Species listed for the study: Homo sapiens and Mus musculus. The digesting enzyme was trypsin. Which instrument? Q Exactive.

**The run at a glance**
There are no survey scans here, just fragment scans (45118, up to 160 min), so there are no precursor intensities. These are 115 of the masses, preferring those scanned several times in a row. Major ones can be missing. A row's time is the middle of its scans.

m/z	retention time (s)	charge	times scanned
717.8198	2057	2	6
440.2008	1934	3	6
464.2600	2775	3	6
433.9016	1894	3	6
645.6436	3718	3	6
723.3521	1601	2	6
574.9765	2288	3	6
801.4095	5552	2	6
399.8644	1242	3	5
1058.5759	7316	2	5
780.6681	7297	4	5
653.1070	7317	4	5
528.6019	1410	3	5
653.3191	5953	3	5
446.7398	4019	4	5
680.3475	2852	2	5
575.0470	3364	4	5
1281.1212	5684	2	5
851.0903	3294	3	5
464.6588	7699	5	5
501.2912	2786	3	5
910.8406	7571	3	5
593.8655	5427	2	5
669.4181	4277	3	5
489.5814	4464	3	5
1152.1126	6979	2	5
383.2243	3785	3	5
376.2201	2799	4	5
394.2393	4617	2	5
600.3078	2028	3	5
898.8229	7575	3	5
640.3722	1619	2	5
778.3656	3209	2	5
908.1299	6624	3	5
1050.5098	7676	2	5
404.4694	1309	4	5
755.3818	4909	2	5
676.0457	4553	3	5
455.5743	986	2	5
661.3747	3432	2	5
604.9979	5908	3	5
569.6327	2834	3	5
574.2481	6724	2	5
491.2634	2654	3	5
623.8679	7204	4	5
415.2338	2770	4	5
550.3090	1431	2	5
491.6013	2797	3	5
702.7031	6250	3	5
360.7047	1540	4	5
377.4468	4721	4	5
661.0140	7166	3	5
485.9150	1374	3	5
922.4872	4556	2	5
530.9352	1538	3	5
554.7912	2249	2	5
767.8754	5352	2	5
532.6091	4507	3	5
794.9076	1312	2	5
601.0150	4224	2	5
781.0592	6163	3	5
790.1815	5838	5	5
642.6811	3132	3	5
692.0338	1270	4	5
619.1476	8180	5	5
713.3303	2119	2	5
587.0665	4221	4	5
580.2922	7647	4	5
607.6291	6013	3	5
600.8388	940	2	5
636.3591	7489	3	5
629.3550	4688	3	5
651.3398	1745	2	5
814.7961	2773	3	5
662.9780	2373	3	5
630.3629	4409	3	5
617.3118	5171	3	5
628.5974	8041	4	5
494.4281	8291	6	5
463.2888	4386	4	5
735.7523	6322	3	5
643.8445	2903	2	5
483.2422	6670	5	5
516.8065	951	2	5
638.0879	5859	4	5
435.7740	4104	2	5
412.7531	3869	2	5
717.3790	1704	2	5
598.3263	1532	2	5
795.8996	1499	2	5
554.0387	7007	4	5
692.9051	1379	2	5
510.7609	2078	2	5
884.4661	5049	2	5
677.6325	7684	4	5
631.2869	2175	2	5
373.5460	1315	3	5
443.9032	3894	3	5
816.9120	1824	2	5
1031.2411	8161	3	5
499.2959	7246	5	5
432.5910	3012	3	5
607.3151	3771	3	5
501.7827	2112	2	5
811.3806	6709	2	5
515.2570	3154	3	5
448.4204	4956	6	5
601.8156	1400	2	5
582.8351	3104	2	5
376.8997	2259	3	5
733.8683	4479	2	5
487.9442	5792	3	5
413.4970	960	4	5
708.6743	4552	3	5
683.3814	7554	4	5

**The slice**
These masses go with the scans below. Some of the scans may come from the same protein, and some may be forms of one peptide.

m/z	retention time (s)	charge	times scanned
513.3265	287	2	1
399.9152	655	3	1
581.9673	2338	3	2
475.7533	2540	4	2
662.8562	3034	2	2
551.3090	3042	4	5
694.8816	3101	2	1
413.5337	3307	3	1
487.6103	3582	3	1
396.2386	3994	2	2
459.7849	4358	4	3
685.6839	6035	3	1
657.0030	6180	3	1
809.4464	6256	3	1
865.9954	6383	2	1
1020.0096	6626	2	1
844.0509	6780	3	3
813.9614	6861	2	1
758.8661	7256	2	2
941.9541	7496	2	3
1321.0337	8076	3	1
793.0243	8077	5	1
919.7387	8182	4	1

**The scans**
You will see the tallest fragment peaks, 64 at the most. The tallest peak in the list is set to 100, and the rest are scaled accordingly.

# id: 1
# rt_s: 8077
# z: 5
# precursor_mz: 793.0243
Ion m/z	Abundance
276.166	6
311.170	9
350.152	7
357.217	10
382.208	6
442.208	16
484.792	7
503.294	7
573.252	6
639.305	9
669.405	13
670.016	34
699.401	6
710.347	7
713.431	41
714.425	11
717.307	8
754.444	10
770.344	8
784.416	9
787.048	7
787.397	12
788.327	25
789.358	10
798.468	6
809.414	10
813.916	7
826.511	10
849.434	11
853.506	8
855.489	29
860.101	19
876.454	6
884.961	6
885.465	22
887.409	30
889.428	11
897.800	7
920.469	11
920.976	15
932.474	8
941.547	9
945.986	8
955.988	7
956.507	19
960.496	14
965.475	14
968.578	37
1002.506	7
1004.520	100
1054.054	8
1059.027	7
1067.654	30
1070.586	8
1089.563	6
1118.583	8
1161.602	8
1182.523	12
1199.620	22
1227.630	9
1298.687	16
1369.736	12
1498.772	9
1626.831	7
Peptide candidates:
- TLKIQDVGLVPMGGVMSGAVPAAAAQEAVEEDIPIAKER [0.99]
Peak identities: 311.170 int(PAAA), 357.217 y6++, 382.208 int(PAAAA), 442.208 int(PMGGV), 484.792 b9++, 503.294 y4+, 573.252 int(PMGGVM), 670.016 y19+++, 699.401 b6+, 713.431 y6+, 798.468 b7+, 813.916 y14++, 826.511 y7+, 849.434 y15++, 855.489 b8+, 876.454 y16-NH3++, 884.961 y16++, 920.469 y17++, 920.976 y17++ M+1, 941.547 y8+, 955.988 y18++, 965.475 y29+++, 968.578 b9+, 1004.520 y19++, 1054.054 y20++, 1067.654 b10+, 1070.586 y9+, 1089.563 y21++, 1161.602 y23++, 1199.620 y10+, 1298.687 y11+, 1369.736 y12+, 1498.772 y13+, 1626.831 y14+

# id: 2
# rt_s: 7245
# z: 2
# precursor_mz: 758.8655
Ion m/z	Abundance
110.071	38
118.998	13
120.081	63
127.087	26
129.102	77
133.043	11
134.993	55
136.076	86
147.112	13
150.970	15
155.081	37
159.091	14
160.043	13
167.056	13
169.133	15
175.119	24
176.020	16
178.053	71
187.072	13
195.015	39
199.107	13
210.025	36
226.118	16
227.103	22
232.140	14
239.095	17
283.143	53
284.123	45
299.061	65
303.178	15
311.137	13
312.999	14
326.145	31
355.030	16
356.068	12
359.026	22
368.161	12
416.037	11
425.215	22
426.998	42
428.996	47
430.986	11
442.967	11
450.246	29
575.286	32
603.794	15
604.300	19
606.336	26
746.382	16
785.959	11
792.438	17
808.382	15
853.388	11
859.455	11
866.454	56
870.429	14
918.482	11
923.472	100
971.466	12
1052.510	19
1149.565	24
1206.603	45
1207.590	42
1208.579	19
Peptide candidates:
- FYGPEGPYGVFAGR [0.99]
Peak identities: 120.081 immonium F, 136.076 immonium Y, 175.119 y1+, 232.140 y2+, 283.143 a2+, 284.123 int(GPE), 303.178 y3+, 311.137 b2+, 368.161 b3+, 425.215 y8-NH3++, 450.246 y4+, 575.286 y11++, 603.794 y12++, 604.300 y12++ M+1, 606.336 y6+, 866.454 y8+, 923.472 y9+, 1052.510 y10+, 1149.565 y11+, 1206.603 y12+

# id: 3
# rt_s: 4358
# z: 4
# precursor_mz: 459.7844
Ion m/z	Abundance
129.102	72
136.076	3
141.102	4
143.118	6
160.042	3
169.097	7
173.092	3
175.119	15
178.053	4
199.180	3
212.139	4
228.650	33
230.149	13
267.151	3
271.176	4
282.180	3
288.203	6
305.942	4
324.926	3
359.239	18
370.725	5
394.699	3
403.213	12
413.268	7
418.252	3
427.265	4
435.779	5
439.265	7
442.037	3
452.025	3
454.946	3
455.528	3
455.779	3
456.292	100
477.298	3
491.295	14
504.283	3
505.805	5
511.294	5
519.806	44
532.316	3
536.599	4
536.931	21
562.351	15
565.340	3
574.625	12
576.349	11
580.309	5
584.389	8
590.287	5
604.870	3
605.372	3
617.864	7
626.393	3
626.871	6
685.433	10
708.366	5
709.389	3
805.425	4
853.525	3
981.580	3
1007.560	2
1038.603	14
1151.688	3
Peptide candidates: none found

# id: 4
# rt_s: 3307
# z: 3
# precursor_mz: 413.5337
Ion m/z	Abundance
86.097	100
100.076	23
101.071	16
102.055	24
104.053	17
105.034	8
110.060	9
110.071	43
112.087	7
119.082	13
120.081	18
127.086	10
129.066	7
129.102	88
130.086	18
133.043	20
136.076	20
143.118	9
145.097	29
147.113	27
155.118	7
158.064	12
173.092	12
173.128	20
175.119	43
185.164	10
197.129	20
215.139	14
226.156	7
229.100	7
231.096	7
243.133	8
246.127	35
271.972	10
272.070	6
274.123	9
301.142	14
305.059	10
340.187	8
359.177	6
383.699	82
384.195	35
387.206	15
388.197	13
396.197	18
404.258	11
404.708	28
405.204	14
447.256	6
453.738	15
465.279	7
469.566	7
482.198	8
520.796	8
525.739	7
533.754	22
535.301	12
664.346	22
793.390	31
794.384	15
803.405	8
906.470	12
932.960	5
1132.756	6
Peptide candidates:
- ATC[+57.0215]LEEMTKR [0.99]
Peak identities: 86.097 immonium L/I, 102.055 immonium E, 104.053 immonium M, 112.087 immonium R-NH3, 133.043 immonium C(cam), 145.097 a2+, 173.092 b2+, 175.119 y1+, 404.258 y3+, 453.738 y7++, 533.754 y8++, 535.301 y4+, 664.346 y5+, 793.390 y6+, 906.470 y7+

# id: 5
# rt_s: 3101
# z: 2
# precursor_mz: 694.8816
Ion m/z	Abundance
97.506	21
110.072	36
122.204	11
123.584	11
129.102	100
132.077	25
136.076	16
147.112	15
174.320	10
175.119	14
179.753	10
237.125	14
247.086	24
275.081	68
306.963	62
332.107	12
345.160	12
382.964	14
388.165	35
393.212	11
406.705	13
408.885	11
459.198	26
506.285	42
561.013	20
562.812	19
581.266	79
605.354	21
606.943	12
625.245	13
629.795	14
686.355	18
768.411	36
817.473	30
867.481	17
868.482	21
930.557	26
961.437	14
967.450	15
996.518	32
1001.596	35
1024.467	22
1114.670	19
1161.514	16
Peptide candidates:
- NC[+57.0215]LALADDKKLK [0.90]
Peak identities: 129.102 y1-H2O+, 147.112 y1+, 247.086 a2+, 275.081 b2+, 345.160 int(C[+57.0215]LA), 388.165 b3+, 459.198 b4+, 686.355 parent-NH3++, 817.473 y7+, 930.557 y8+, 1001.596 y9+, 1114.670 y10+

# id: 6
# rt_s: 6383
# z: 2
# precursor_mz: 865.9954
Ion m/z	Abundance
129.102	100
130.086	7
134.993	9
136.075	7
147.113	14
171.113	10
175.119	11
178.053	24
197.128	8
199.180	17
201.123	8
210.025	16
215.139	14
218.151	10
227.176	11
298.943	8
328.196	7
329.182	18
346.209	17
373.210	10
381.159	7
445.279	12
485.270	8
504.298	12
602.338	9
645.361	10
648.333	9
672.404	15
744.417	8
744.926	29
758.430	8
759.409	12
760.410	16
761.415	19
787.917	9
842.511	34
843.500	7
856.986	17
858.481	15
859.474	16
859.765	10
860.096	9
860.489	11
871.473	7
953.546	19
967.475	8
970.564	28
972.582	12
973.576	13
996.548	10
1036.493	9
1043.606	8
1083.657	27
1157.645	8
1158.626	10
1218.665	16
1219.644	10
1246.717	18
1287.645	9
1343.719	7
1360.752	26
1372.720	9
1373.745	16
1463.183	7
Peptide candidates:
- EIKNYIQGINLVQAK [0.99]
Peak identities: 129.102 y1-H2O+, 130.086 y1-NH3+, 136.075 immonium Y, 147.113 y1+, 171.113 int(GI), 201.123 y2-NH3+, 215.139 a2+, 218.151 y2+, 328.196 y3-H2O+, 329.182 y3-NH3+, 346.209 y3+, 445.279 y4+, 485.270 b4+, 648.333 b5+, 672.404 y6+, 744.926 y13++, 761.415 b6+, 842.511 y8+, 856.986 parent-H2O++, 871.473 b7-H2O+, 953.546 y9-NH3+, 970.564 y9+, 1083.657 y10+, 1246.717 y11+, 1343.719 y12-NH3+, 1360.752 y12+

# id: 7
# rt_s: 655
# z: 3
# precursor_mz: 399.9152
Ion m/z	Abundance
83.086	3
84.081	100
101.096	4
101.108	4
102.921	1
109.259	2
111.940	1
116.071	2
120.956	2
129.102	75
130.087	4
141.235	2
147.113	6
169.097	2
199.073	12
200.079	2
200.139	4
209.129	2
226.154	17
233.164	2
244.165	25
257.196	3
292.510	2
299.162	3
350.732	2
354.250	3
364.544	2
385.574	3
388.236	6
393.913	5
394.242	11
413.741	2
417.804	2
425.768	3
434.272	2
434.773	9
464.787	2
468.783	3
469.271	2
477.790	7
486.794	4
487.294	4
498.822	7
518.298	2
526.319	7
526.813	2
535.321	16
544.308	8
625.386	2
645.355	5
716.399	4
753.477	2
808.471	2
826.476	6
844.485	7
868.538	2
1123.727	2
Peptide candidates:
- KPKKATGAATPK [0.99]
Peak identities: 84.081 immonium K-NH3, 101.108 a1+, 129.102 y1-H2O+, 130.087 y1-NH3+, 147.113 y1+, 209.129 b2-NH3+, 226.154 b2+, 233.164 b4-NH3++, 244.165 y2+, 354.250 b3+, 393.913 parent-H2O+++, 394.242 parent-NH3+++, 413.741 y9-H2O++, 468.783 b10-H2O++, 469.271 y5-H2O+, 477.790 b10++, 486.794 y10++, 487.294 y10++ M+1, 526.319 b11++, 526.813 y11-NH3++, 535.321 y11++, 544.308 y6+, 645.355 y7+, 716.399 y8+, 826.476 y9-H2O+, 844.485 y9+

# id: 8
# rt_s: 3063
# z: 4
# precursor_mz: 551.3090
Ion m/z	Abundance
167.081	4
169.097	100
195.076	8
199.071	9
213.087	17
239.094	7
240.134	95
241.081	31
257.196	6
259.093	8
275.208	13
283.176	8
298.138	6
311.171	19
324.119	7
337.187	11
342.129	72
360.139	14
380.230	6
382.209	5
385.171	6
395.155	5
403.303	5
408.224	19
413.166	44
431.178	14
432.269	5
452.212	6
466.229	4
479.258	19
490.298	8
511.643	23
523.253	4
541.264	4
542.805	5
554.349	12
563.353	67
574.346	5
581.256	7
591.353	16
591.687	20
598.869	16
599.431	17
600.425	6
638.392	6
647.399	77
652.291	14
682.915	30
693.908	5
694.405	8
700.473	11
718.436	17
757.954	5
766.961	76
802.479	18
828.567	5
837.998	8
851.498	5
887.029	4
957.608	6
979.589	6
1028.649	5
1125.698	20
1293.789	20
Peptide candidates:
- [+42.0106]-SETAPAAPAAPAPAEKTPVKKK [0.99]
Peak identities: 169.097 int(AP), 240.134 int(APA), 241.081 b2-H2O+, 257.196 y2-H2O+, 259.093 b2+, 275.208 y2+, 298.138 int(PAE), 311.171 int(APAA), 337.187 int(PAAP), 342.129 b3-H2O+, 360.139 b3+, 403.303 y3+, 408.224 int(PAAPA), 413.166 b4-H2O+, 431.178 b4+, 466.229 int(PAPAE), 479.258 int(PAAPAA), 511.643 y15+++, 554.349 y10-H2O++, 563.353 y10++, 581.256 b6-H2O+, 591.353 y18+++, 591.687 y18+++ M+1, 598.869 y11++, 638.392 y12-H2O++, 647.399 y12++, 652.291 b7-H2O+, 682.915 y13++, 700.473 y6+, 718.436 y14++, 757.954 y15-H2O++, 766.961 y15++, 802.479 y16++, 828.567 y7+, 837.998 y17++, 957.608 y8+, 1028.649 y9+, 1125.698 y10+, 1293.789 y12+

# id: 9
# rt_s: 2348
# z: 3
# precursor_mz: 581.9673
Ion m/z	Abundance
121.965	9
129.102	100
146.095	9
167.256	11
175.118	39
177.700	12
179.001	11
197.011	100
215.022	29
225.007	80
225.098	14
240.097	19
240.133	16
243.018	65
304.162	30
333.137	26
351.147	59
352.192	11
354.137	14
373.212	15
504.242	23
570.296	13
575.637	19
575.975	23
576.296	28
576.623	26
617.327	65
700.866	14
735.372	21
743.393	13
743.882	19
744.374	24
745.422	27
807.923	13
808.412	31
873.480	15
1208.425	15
Peptide candidates:
- KEEEVQQQKLAEER [0.99]
Peak identities: 175.118 y1+, 240.133 b2-H2O+, 304.162 y2+, 373.212 y6++, 504.242 y4+, 576.296 parent-NH3+++, 617.327 y5+, 735.372 y12-NH3++, 743.882 y12++, 745.422 y6+, 873.480 y7+

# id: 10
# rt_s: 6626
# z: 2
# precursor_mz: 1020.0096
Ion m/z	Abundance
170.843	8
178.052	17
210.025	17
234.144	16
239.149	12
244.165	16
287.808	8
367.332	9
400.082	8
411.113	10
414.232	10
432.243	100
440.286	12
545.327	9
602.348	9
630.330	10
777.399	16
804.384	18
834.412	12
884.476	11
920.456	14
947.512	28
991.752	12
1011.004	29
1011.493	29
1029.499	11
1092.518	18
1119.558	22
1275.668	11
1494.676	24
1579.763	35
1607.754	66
Peptide candidates:
- RYPNVFGIGDC[+57.0215]TNLPTSK [0.90]
Peak identities: 234.144 y2+, 414.232 y4-H2O+, 432.243 y4+, 545.327 y5+, 630.330 b5+, 777.399 b6+, 804.384 b14++, 834.412 b7+, 920.456 y8+, 947.512 b8+, 1011.004 parent-H2O++, 1011.493 parent-NH3++, 1119.558 b10+, 1494.676 b13+, 1579.763 a14+, 1607.754 b14+

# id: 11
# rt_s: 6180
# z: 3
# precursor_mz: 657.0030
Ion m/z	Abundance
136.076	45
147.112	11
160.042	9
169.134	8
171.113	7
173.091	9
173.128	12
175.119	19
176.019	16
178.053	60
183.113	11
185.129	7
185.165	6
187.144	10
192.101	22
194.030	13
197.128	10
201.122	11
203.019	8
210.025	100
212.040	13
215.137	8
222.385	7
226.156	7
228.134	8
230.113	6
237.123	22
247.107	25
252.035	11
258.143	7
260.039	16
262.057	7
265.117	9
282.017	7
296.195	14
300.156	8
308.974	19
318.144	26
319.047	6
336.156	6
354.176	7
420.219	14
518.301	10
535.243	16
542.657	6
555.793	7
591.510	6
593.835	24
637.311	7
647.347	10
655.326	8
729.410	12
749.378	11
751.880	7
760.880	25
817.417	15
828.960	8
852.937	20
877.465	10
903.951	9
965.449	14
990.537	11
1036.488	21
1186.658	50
Peptide candidates:
- YTAIGELGKATDTLDSTGR [0.99]
Peak identities: 136.076 immonium Y, 175.119 y1+, 237.123 a2+, 247.107 b2-H2O+, 265.117 b2+, 300.156 int(IGE), 318.144 b3-H2O+, 336.156 b3+, 420.219 y4+, 535.243 y5+, 749.378 y7+, 751.880 y15-H2O++, 760.880 y15++, 817.417 y16++, 852.937 y17++, 965.449 y9+, 1036.488 y10+

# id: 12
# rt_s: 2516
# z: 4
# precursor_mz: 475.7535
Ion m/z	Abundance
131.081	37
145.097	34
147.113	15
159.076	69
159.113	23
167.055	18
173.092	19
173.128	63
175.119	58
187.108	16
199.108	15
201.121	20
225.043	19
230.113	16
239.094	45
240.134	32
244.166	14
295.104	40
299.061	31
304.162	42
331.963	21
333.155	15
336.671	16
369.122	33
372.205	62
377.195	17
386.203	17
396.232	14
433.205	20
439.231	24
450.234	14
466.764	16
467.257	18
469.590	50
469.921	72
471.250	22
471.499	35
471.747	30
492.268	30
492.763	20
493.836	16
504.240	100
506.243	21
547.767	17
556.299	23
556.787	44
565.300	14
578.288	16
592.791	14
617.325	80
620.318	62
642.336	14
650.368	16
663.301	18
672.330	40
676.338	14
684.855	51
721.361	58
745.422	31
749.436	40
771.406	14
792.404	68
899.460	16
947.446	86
Compared with scan 9, this peptide measures about 156.10 Da heavier. Recurring here: that scan's y1+, y2+, y4+, y5+ and y6+.
Peptide candidates:
- RKEEEVQQQKLAEER [0.99]
Peak identities: 175.119 y1+, 304.162 y2+, 336.671 b5++, 377.195 b6-H2O++, 386.203 b6++, 396.232 b3-H2O+, 433.205 y3+, 450.234 b7++, 471.250 parent-H2O++++, 471.499 parent-NH3++++, 471.747 parent-NH3++++ M+1, 492.268 y8-H2O++, 492.763 y8-NH3++, 504.240 y4+, 556.299 y9-H2O++, 556.787 y9-NH3++, 565.300 y9++, 578.288 b9++, 617.325 y5+, 642.336 b10++, 672.330 b5+, 745.422 y6+, 771.406 b6+, 899.460 b7+

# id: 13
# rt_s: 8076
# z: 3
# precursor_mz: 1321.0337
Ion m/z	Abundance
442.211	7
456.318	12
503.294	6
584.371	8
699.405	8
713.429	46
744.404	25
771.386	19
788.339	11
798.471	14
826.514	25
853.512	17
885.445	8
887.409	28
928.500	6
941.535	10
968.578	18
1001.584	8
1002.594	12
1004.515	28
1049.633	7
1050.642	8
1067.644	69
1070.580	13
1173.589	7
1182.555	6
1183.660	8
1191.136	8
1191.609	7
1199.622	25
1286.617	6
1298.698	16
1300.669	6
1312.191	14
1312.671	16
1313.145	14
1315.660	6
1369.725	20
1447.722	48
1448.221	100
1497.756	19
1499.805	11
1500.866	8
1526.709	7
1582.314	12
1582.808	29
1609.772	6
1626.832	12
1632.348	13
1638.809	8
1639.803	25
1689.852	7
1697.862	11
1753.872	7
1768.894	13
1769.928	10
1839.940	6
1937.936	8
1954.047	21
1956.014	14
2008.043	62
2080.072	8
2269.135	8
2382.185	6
Same neutral mass as scan 1, at another charge and at about the same time. Shared peaks include scan 1's y7+, y8+, y9+, y10+, y11+, y12+, y14+ and y19++.
Peptide candidates:
- TLKIQDVGLVPMGGVMSGAVPAAAAQEAVEEDIPIAKER [0.99]
Peak identities: 442.211 int(PMGGV), 456.318 b4+, 503.294 y4+, 584.371 b5+, 699.405 b6+, 713.429 y6+, 798.471 b7+, 826.514 y7+, 941.535 y8+, 968.578 b9+, 1004.515 y19++, 1049.633 b10-H2O+, 1050.642 b10-H2O+ M+1, 1067.644 b10+, 1070.580 y9+, 1199.622 y10+, 1298.698 y11+, 1369.725 y12+, 1447.722 y29++, 1448.221 y29++ M+1, 1582.314 y32++, 1582.808 y32++ M+1, 1626.832 y14+, 1697.862 y15+, 1768.894 y16+, 1839.940 y17+, 1954.047 b20+, 2008.043 y19+

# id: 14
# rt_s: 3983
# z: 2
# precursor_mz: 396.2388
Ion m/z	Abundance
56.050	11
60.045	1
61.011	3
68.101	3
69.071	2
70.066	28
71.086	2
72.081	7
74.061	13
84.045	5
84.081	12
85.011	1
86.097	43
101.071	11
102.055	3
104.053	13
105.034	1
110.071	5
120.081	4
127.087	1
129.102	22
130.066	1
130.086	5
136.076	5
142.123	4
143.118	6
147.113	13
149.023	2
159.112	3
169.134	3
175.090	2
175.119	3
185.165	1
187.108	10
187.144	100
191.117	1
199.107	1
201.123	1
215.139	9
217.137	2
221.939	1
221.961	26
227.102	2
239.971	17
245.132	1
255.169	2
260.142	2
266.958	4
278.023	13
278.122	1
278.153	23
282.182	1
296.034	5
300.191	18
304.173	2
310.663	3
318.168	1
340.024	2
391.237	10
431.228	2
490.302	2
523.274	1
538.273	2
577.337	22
Peptide candidates:
- TISVIMK [0.99]
Peak identities: 60.045 immonium S, 72.081 immonium V, 74.061 a1+, 84.081 immonium K-NH3, 86.097 immonium L/I, 104.053 immonium M, 129.102 y1-H2O+, 130.086 y1-NH3+, 147.113 y1+, 159.112 int(SV-CO), 187.108 int(SV), 187.144 a2+, 201.123 int(IS), 215.139 b2+, 217.137 int(IM-CO), 245.132 int(IM), 260.142 y2-H2O+, 278.153 y2+, 282.182 int(ISV-H2O), 300.191 int(ISV), 391.237 y3+, 490.302 y4+, 577.337 y5+

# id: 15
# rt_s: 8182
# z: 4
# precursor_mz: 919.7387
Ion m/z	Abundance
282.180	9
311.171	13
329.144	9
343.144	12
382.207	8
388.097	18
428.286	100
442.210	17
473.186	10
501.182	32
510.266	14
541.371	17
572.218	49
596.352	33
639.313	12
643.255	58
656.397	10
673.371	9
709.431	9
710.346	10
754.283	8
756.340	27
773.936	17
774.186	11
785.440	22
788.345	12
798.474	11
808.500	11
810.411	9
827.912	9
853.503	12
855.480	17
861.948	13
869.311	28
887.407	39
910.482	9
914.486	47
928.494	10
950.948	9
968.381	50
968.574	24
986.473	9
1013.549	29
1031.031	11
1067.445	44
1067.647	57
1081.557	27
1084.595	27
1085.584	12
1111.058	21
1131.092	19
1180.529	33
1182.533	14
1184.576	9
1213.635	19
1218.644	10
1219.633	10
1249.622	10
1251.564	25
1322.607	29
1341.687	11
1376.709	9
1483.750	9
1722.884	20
Against scan 13, this peptide measures about 285.15 Da lighter. The peaks in common include scan 13's b7+, b9+ and b10+. Moved by the same mass: scan 13's y6+ to 428.286 (y4+ here), y7+ to 541.371 (y5+ here), y8+ to 656.397 (y6+ here), y9+ to 785.440 (y7+ here), y10+ to 914.486 (y8+ here).
Peptide candidates:
- TLKIQDVGLVPMGGVMSGAVPAAAAQEAVEEDIPIAK [0.90]
Peak identities: 282.180 int(PIA), 311.171 int(PAAA), 329.144 int(AQE), 343.144 int(PMGG), 382.207 int(PAAAA), 428.286 y4+, 442.210 int(PMGGV), 473.186 int(VEED), 510.266 int(PAAAAQ), 541.371 y5+, 656.397 y6+, 785.440 y7+, 798.474 b7+, 855.480 b8+, 861.948 y17++, 914.486 y8+, 968.574 b9+, 1013.549 y9+, 1067.647 b10+, 1084.595 y10+, 1213.635 y11+, 1341.687 y12+, 1483.750 y14+, 1722.884 y17+

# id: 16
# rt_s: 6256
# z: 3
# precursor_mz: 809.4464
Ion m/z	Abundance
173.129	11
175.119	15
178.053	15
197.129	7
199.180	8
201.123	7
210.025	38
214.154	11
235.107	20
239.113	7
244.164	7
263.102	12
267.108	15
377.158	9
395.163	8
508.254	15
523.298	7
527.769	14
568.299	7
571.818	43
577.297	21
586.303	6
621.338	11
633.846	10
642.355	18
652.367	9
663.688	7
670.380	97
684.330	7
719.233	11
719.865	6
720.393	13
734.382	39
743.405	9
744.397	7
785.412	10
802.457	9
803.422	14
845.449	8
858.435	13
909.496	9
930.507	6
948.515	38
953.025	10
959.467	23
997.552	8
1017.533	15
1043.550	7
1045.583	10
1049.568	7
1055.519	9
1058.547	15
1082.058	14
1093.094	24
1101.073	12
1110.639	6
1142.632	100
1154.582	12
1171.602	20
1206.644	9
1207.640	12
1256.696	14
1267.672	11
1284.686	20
Peptide candidates:
- QLSSSGRPTASVIPSGVEWIKAR [0.90]
Peak identities: 175.119 y1+, 214.154 a2+, 523.298 y9++, 527.769 b11-H2O++, 571.818 y10++, 577.297 b12-H2O++, 586.303 b12++, 633.846 b13-H2O++, 802.457 y6+, 997.552 y19-NH3++, 1045.583 y9+, 1049.568 y20++, 1055.519 b11-NH3+, 1093.094 y21++, 1142.632 y10+, 1154.582 b12-NH3+, 1171.602 b12+, 1256.696 a13+, 1267.672 b13-NH3+, 1284.686 b13+

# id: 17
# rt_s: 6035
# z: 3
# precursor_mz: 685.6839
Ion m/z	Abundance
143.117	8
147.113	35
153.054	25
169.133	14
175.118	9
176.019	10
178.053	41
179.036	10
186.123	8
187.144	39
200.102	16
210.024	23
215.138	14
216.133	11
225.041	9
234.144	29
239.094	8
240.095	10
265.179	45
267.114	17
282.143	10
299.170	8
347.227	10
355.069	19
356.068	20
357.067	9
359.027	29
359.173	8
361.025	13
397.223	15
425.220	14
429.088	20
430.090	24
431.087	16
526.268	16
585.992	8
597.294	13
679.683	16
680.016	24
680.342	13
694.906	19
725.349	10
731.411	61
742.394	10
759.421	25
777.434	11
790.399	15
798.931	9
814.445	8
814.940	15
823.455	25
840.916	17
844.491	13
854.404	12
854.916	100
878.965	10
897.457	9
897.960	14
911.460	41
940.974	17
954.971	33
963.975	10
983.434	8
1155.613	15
Peptide candidates:
- [-17.0265]-QSRLEQEEQQRLAELSK [0.99]
Peak identities: 147.113 y1+, 216.133 y2-H2O+, 234.144 y2+, 347.227 y3+, 597.294 b5+, 679.683 parent-H2O+++, 680.016 parent-NH3+++, 725.349 b6+, 790.399 b13++, 854.404 b7+, 854.916 b14++, 911.460 b15++, 954.971 b16++, 983.434 b8+

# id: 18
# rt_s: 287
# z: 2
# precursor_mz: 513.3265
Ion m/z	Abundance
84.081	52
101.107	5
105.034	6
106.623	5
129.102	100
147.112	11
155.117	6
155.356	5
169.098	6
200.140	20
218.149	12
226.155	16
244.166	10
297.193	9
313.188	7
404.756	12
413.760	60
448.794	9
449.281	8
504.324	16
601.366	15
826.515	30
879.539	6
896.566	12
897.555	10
Peptide candidates:
- KAPKSPAKAK [0.99]
Peak identities: 84.081 immonium K-NH3, 101.107 a1+, 129.102 y1-H2O+, 147.112 y1+, 169.098 int(AP), 200.140 b2+, 218.149 y2+, 226.155 int(PK), 297.193 b3+, 313.188 int(PKS), 404.756 b8++, 413.760 y8++, 449.281 y9++, 504.324 parent-H2O++, 601.366 y6+, 826.515 y8+, 879.539 b9+, 897.555 y9+

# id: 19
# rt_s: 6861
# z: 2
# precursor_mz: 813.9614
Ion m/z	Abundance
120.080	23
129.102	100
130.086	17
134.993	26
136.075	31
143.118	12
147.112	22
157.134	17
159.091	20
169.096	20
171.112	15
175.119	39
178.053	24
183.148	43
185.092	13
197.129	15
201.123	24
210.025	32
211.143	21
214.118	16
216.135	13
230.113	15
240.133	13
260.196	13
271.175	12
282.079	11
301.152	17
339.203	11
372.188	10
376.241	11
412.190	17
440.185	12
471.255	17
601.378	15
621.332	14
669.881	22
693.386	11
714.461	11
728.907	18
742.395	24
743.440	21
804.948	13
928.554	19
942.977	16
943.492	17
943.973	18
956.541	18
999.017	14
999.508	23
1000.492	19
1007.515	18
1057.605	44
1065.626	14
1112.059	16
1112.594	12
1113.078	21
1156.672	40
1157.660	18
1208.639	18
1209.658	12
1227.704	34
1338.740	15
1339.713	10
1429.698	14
Peptide candidates:
- VATQAVEDVLNIAKR [0.99]
Peak identities: 143.118 a2+, 171.112 b2+, 175.119 y1+, 301.152 int(ATQ), 372.188 int(ATQA), 471.255 b5+, 601.378 y5+, 714.461 y6+, 728.907 y13++, 928.554 y8+, 1057.605 y9+, 1156.672 y10+, 1227.704 y11+, 1338.740 y12-NH3+

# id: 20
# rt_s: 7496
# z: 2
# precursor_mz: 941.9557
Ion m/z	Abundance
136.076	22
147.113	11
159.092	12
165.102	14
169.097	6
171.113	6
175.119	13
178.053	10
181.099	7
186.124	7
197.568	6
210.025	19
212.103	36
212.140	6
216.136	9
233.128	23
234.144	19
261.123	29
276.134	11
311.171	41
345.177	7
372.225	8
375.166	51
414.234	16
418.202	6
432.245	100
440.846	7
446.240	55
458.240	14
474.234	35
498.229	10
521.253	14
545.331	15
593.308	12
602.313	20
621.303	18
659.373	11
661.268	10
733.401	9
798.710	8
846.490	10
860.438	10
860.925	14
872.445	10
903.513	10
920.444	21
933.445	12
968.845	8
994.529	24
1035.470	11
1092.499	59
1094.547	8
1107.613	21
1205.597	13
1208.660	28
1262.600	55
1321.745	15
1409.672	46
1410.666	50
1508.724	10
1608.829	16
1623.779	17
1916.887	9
Compared with scan 10, the neutral mass is about 156.11 Da lighter. Shared peaks include scan 10's y2+, y4+, y5+ and y8+. Shifted by that mass: scan 10's b5+ to 474.234 (b4+ here), b6+ to 621.303 (b5+ here).
Peptide candidates:
- YPNVFGIGDC[+57.0215]TNLPTSK [0.99]
Peak identities: 136.076 immonium Y, 147.113 y1+, 171.113 int(GI), 212.103 int(PN), 216.136 y2-H2O+, 233.128 a2+, 234.144 y2+, 261.123 b2+, 311.171 int(PNV), 375.166 b3+, 414.234 y4-H2O+, 432.245 y4+, 446.240 a4+, 458.240 int(PNVF), 474.234 b4+, 545.331 y5+, 593.308 a5+, 621.303 b5+, 659.373 y6+, 920.444 y8+, 933.445 parent-NH3++, 1035.470 y9+, 1092.499 y10+, 1205.597 y11+, 1262.600 y12+, 1409.672 y13+, 1410.666 y13+ M+1, 1508.724 y14+

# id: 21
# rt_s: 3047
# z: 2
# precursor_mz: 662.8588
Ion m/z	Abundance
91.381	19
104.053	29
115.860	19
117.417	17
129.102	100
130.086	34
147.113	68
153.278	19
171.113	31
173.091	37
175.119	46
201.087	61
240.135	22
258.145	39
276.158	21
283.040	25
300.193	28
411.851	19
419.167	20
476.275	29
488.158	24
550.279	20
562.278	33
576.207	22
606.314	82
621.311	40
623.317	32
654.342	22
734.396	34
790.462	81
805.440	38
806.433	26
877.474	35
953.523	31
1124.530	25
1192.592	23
Peptide candidates:
- IGSNYSVKTVEK [0.99]
Peak identities: 129.102 y1-H2O+, 130.086 y1-NH3+, 147.113 y1+, 171.113 b2+, 240.135 b3-H2O+, 258.145 b3+, 276.158 y2+, 476.275 y4+, 606.314 y11++, 654.342 parent-NH3++, 790.462 y7+, 953.523 y8+
Likely also present: AEMDAAIASC[+57.0215]KR (2+), giving 175.119 y1+, 201.087 b2+, 550.279 y4+, 621.311 y5+, 734.396 y6+, 805.440 y7+

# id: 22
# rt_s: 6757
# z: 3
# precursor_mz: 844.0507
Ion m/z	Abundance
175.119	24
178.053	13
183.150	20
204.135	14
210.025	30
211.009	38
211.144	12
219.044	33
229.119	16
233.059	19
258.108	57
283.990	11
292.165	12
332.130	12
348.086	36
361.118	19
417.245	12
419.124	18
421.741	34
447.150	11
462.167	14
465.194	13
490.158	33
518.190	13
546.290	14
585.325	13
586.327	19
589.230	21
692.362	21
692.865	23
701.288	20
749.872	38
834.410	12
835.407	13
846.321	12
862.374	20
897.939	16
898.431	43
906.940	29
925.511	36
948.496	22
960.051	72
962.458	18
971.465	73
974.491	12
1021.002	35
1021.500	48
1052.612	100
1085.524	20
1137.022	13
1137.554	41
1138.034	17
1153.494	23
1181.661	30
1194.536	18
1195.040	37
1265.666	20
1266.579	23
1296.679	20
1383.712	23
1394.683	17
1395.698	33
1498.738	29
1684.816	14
Peptide candidates:
- AADCEVEQWDSDEPIPAKELER [0.99]
Peak identities: 175.119 y1+, 183.150 int(PI-CO), 211.144 int(PI), 219.044 int(DC), 229.119 int(EV), 233.059 int(CE), 258.108 b3+, 332.130 int(CEV), 348.086 int(DCE), 361.118 b4+, 417.245 y3+, 419.124 int(ADCE), 421.741 y7++, 462.167 a5+, 490.158 b5+, 546.290 y4+, 589.230 b6+, 692.362 y12++, 692.865 y12++ M+1, 749.872 y13++, 846.321 b8+, 897.939 y15-H2O++, 898.431 y15-NH3++, 906.940 y15++, 962.458 y16-H2O++, 971.465 y16++, 1021.002 y17++, 1021.500 y17++ M+1, 1052.612 y9+, 1085.524 y18++, 1137.022 y19++, 1181.661 y10+, 1194.536 y20++, 1195.040 y20++ M+1, 1296.679 y11+, 1383.712 y12+, 1498.738 y13+, 1684.816 y14+

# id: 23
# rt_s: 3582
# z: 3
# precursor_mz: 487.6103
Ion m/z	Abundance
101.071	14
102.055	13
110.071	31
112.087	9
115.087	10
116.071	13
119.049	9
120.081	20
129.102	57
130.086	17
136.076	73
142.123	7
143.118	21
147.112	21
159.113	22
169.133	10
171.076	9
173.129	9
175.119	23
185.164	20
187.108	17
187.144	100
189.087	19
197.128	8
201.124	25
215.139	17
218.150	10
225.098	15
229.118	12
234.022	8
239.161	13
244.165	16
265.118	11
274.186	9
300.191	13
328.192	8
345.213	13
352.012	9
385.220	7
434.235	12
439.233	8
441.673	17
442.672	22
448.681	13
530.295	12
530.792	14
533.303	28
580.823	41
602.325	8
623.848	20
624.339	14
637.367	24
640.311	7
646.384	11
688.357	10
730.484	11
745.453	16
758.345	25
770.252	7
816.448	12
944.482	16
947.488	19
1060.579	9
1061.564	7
Compared with scan 14, the neutral mass is about 669.35 Da heavier. The peaks in common include that scan's b2+ and y1+. Shifted by that mass: scan 14's y2+ to 947.488 (y8+ here), y3+ to 1060.579 (y9+ here).
Peptide candidates:
- TISVIMKNQTPTK [0.99]
Peak identities: 101.071 immonium Q, 116.071 y2-NH3++, 129.102 y1-H2O+, 130.086 y1-NH3+, 147.112 y1+, 187.144 a2+, 197.128 b2-H2O+, 215.139 b2+, 300.191 int(ISV), 328.192 y3-NH3+, 345.213 y3+, 530.792 y9++, 623.848 y11++, 688.357 y6+, 816.448 y7+, 947.488 y8+, 1060.579 y9+
Likely also present: EVVIVSATR (2+), giving 175.119 y1+, 229.118 b2+, 434.235 y4+, 533.303 y5+, 646.384 y6+, 745.453 y7+

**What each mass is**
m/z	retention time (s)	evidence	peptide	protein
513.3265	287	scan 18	KAPKSPAKAK	H1-4
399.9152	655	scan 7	KPKKATGAATPK	H1-4 (or a close relative)
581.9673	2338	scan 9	KEEEVQQQKLAEER	FAF2
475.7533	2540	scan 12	RKEEEVQQQKLAEER	FAF2
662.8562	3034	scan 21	IGSNYSVKTVEK	SQOR
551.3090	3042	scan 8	[+42.0106]-SETAPAAPAAPAPAEKTPVKKK	H1-4
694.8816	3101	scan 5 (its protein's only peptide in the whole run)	NC[+57.0215]LALADDKKLK	MACROH2A1 (rests on one peptide)
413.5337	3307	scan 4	ATC[+57.0215]LEEMTKR	QTRT1
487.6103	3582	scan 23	TISVIMKNQTPTK	SQOR
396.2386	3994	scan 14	TISVIMK	SQOR
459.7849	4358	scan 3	unlabelled	-
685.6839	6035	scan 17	[-17.0265]-QSRLEQEEQQRLAELSK	TIMM50
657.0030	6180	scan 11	YTAIGELGKATDTLDSTGR	TRUB1
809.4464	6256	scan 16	QLSSSGRPTASVIPSGVEWIKAR	SQOR
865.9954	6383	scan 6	EIKNYIQGINLVQAK	MRPL12
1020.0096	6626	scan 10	RYPNVFGIGDC[+57.0215]TNLPTSK	SQOR
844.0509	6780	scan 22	AADCEVEQWDSDEPIPAKELER	GRHPR
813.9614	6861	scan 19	VATQAVEDVLNIAKR	NADK2
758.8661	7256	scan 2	FYGPEGPYGVFAGR	PGRMC1
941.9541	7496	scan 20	YPNVFGIGDC[+57.0215]TNLPTSK	SQOR
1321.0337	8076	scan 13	TLKIQDVGLVPMGGVMSGAVPAAAAQEAVEEDIPIAKER	MRPL12
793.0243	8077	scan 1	TLKIQDVGLVPMGGVMSGAVPAAAAQEAVEEDIPIAKER	MRPL12
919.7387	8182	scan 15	TLKIQDVGLVPMGGVMSGAVPAAAAQEAVEEDIPIAK	MRPL12

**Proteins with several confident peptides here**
- Scans 1, 6, 13 and 15: 3 peptides of Large ribosomal subunit protein bL12m (MRPL12, P52815). These scans cover residues 89-127 and 148-162 of its 198 residues.
- Scans 7, 8 and 18: 3 peptides of Histone H1.4 (H1-4, P10412). These scans cover residues 2-23, 137-148 and 183-192 of its 219 residues. 1 of the peptides could also come from a close relative.
- Scans 9 and 12: 2 peptides of FAS-associated factor 2 (FAF2, Q96CS3). These scans cover residues 320-334 of its 445 residues.
- Scans 10, 14, 16, 20, 21 and 23: 6 peptides of Sulfide:quinone oxidoreductase, mitochondrial (SQOR, Q9Y6N5). These scans cover residues 95-117, 166-177, 327-344 and 359-371 of its 450 residues.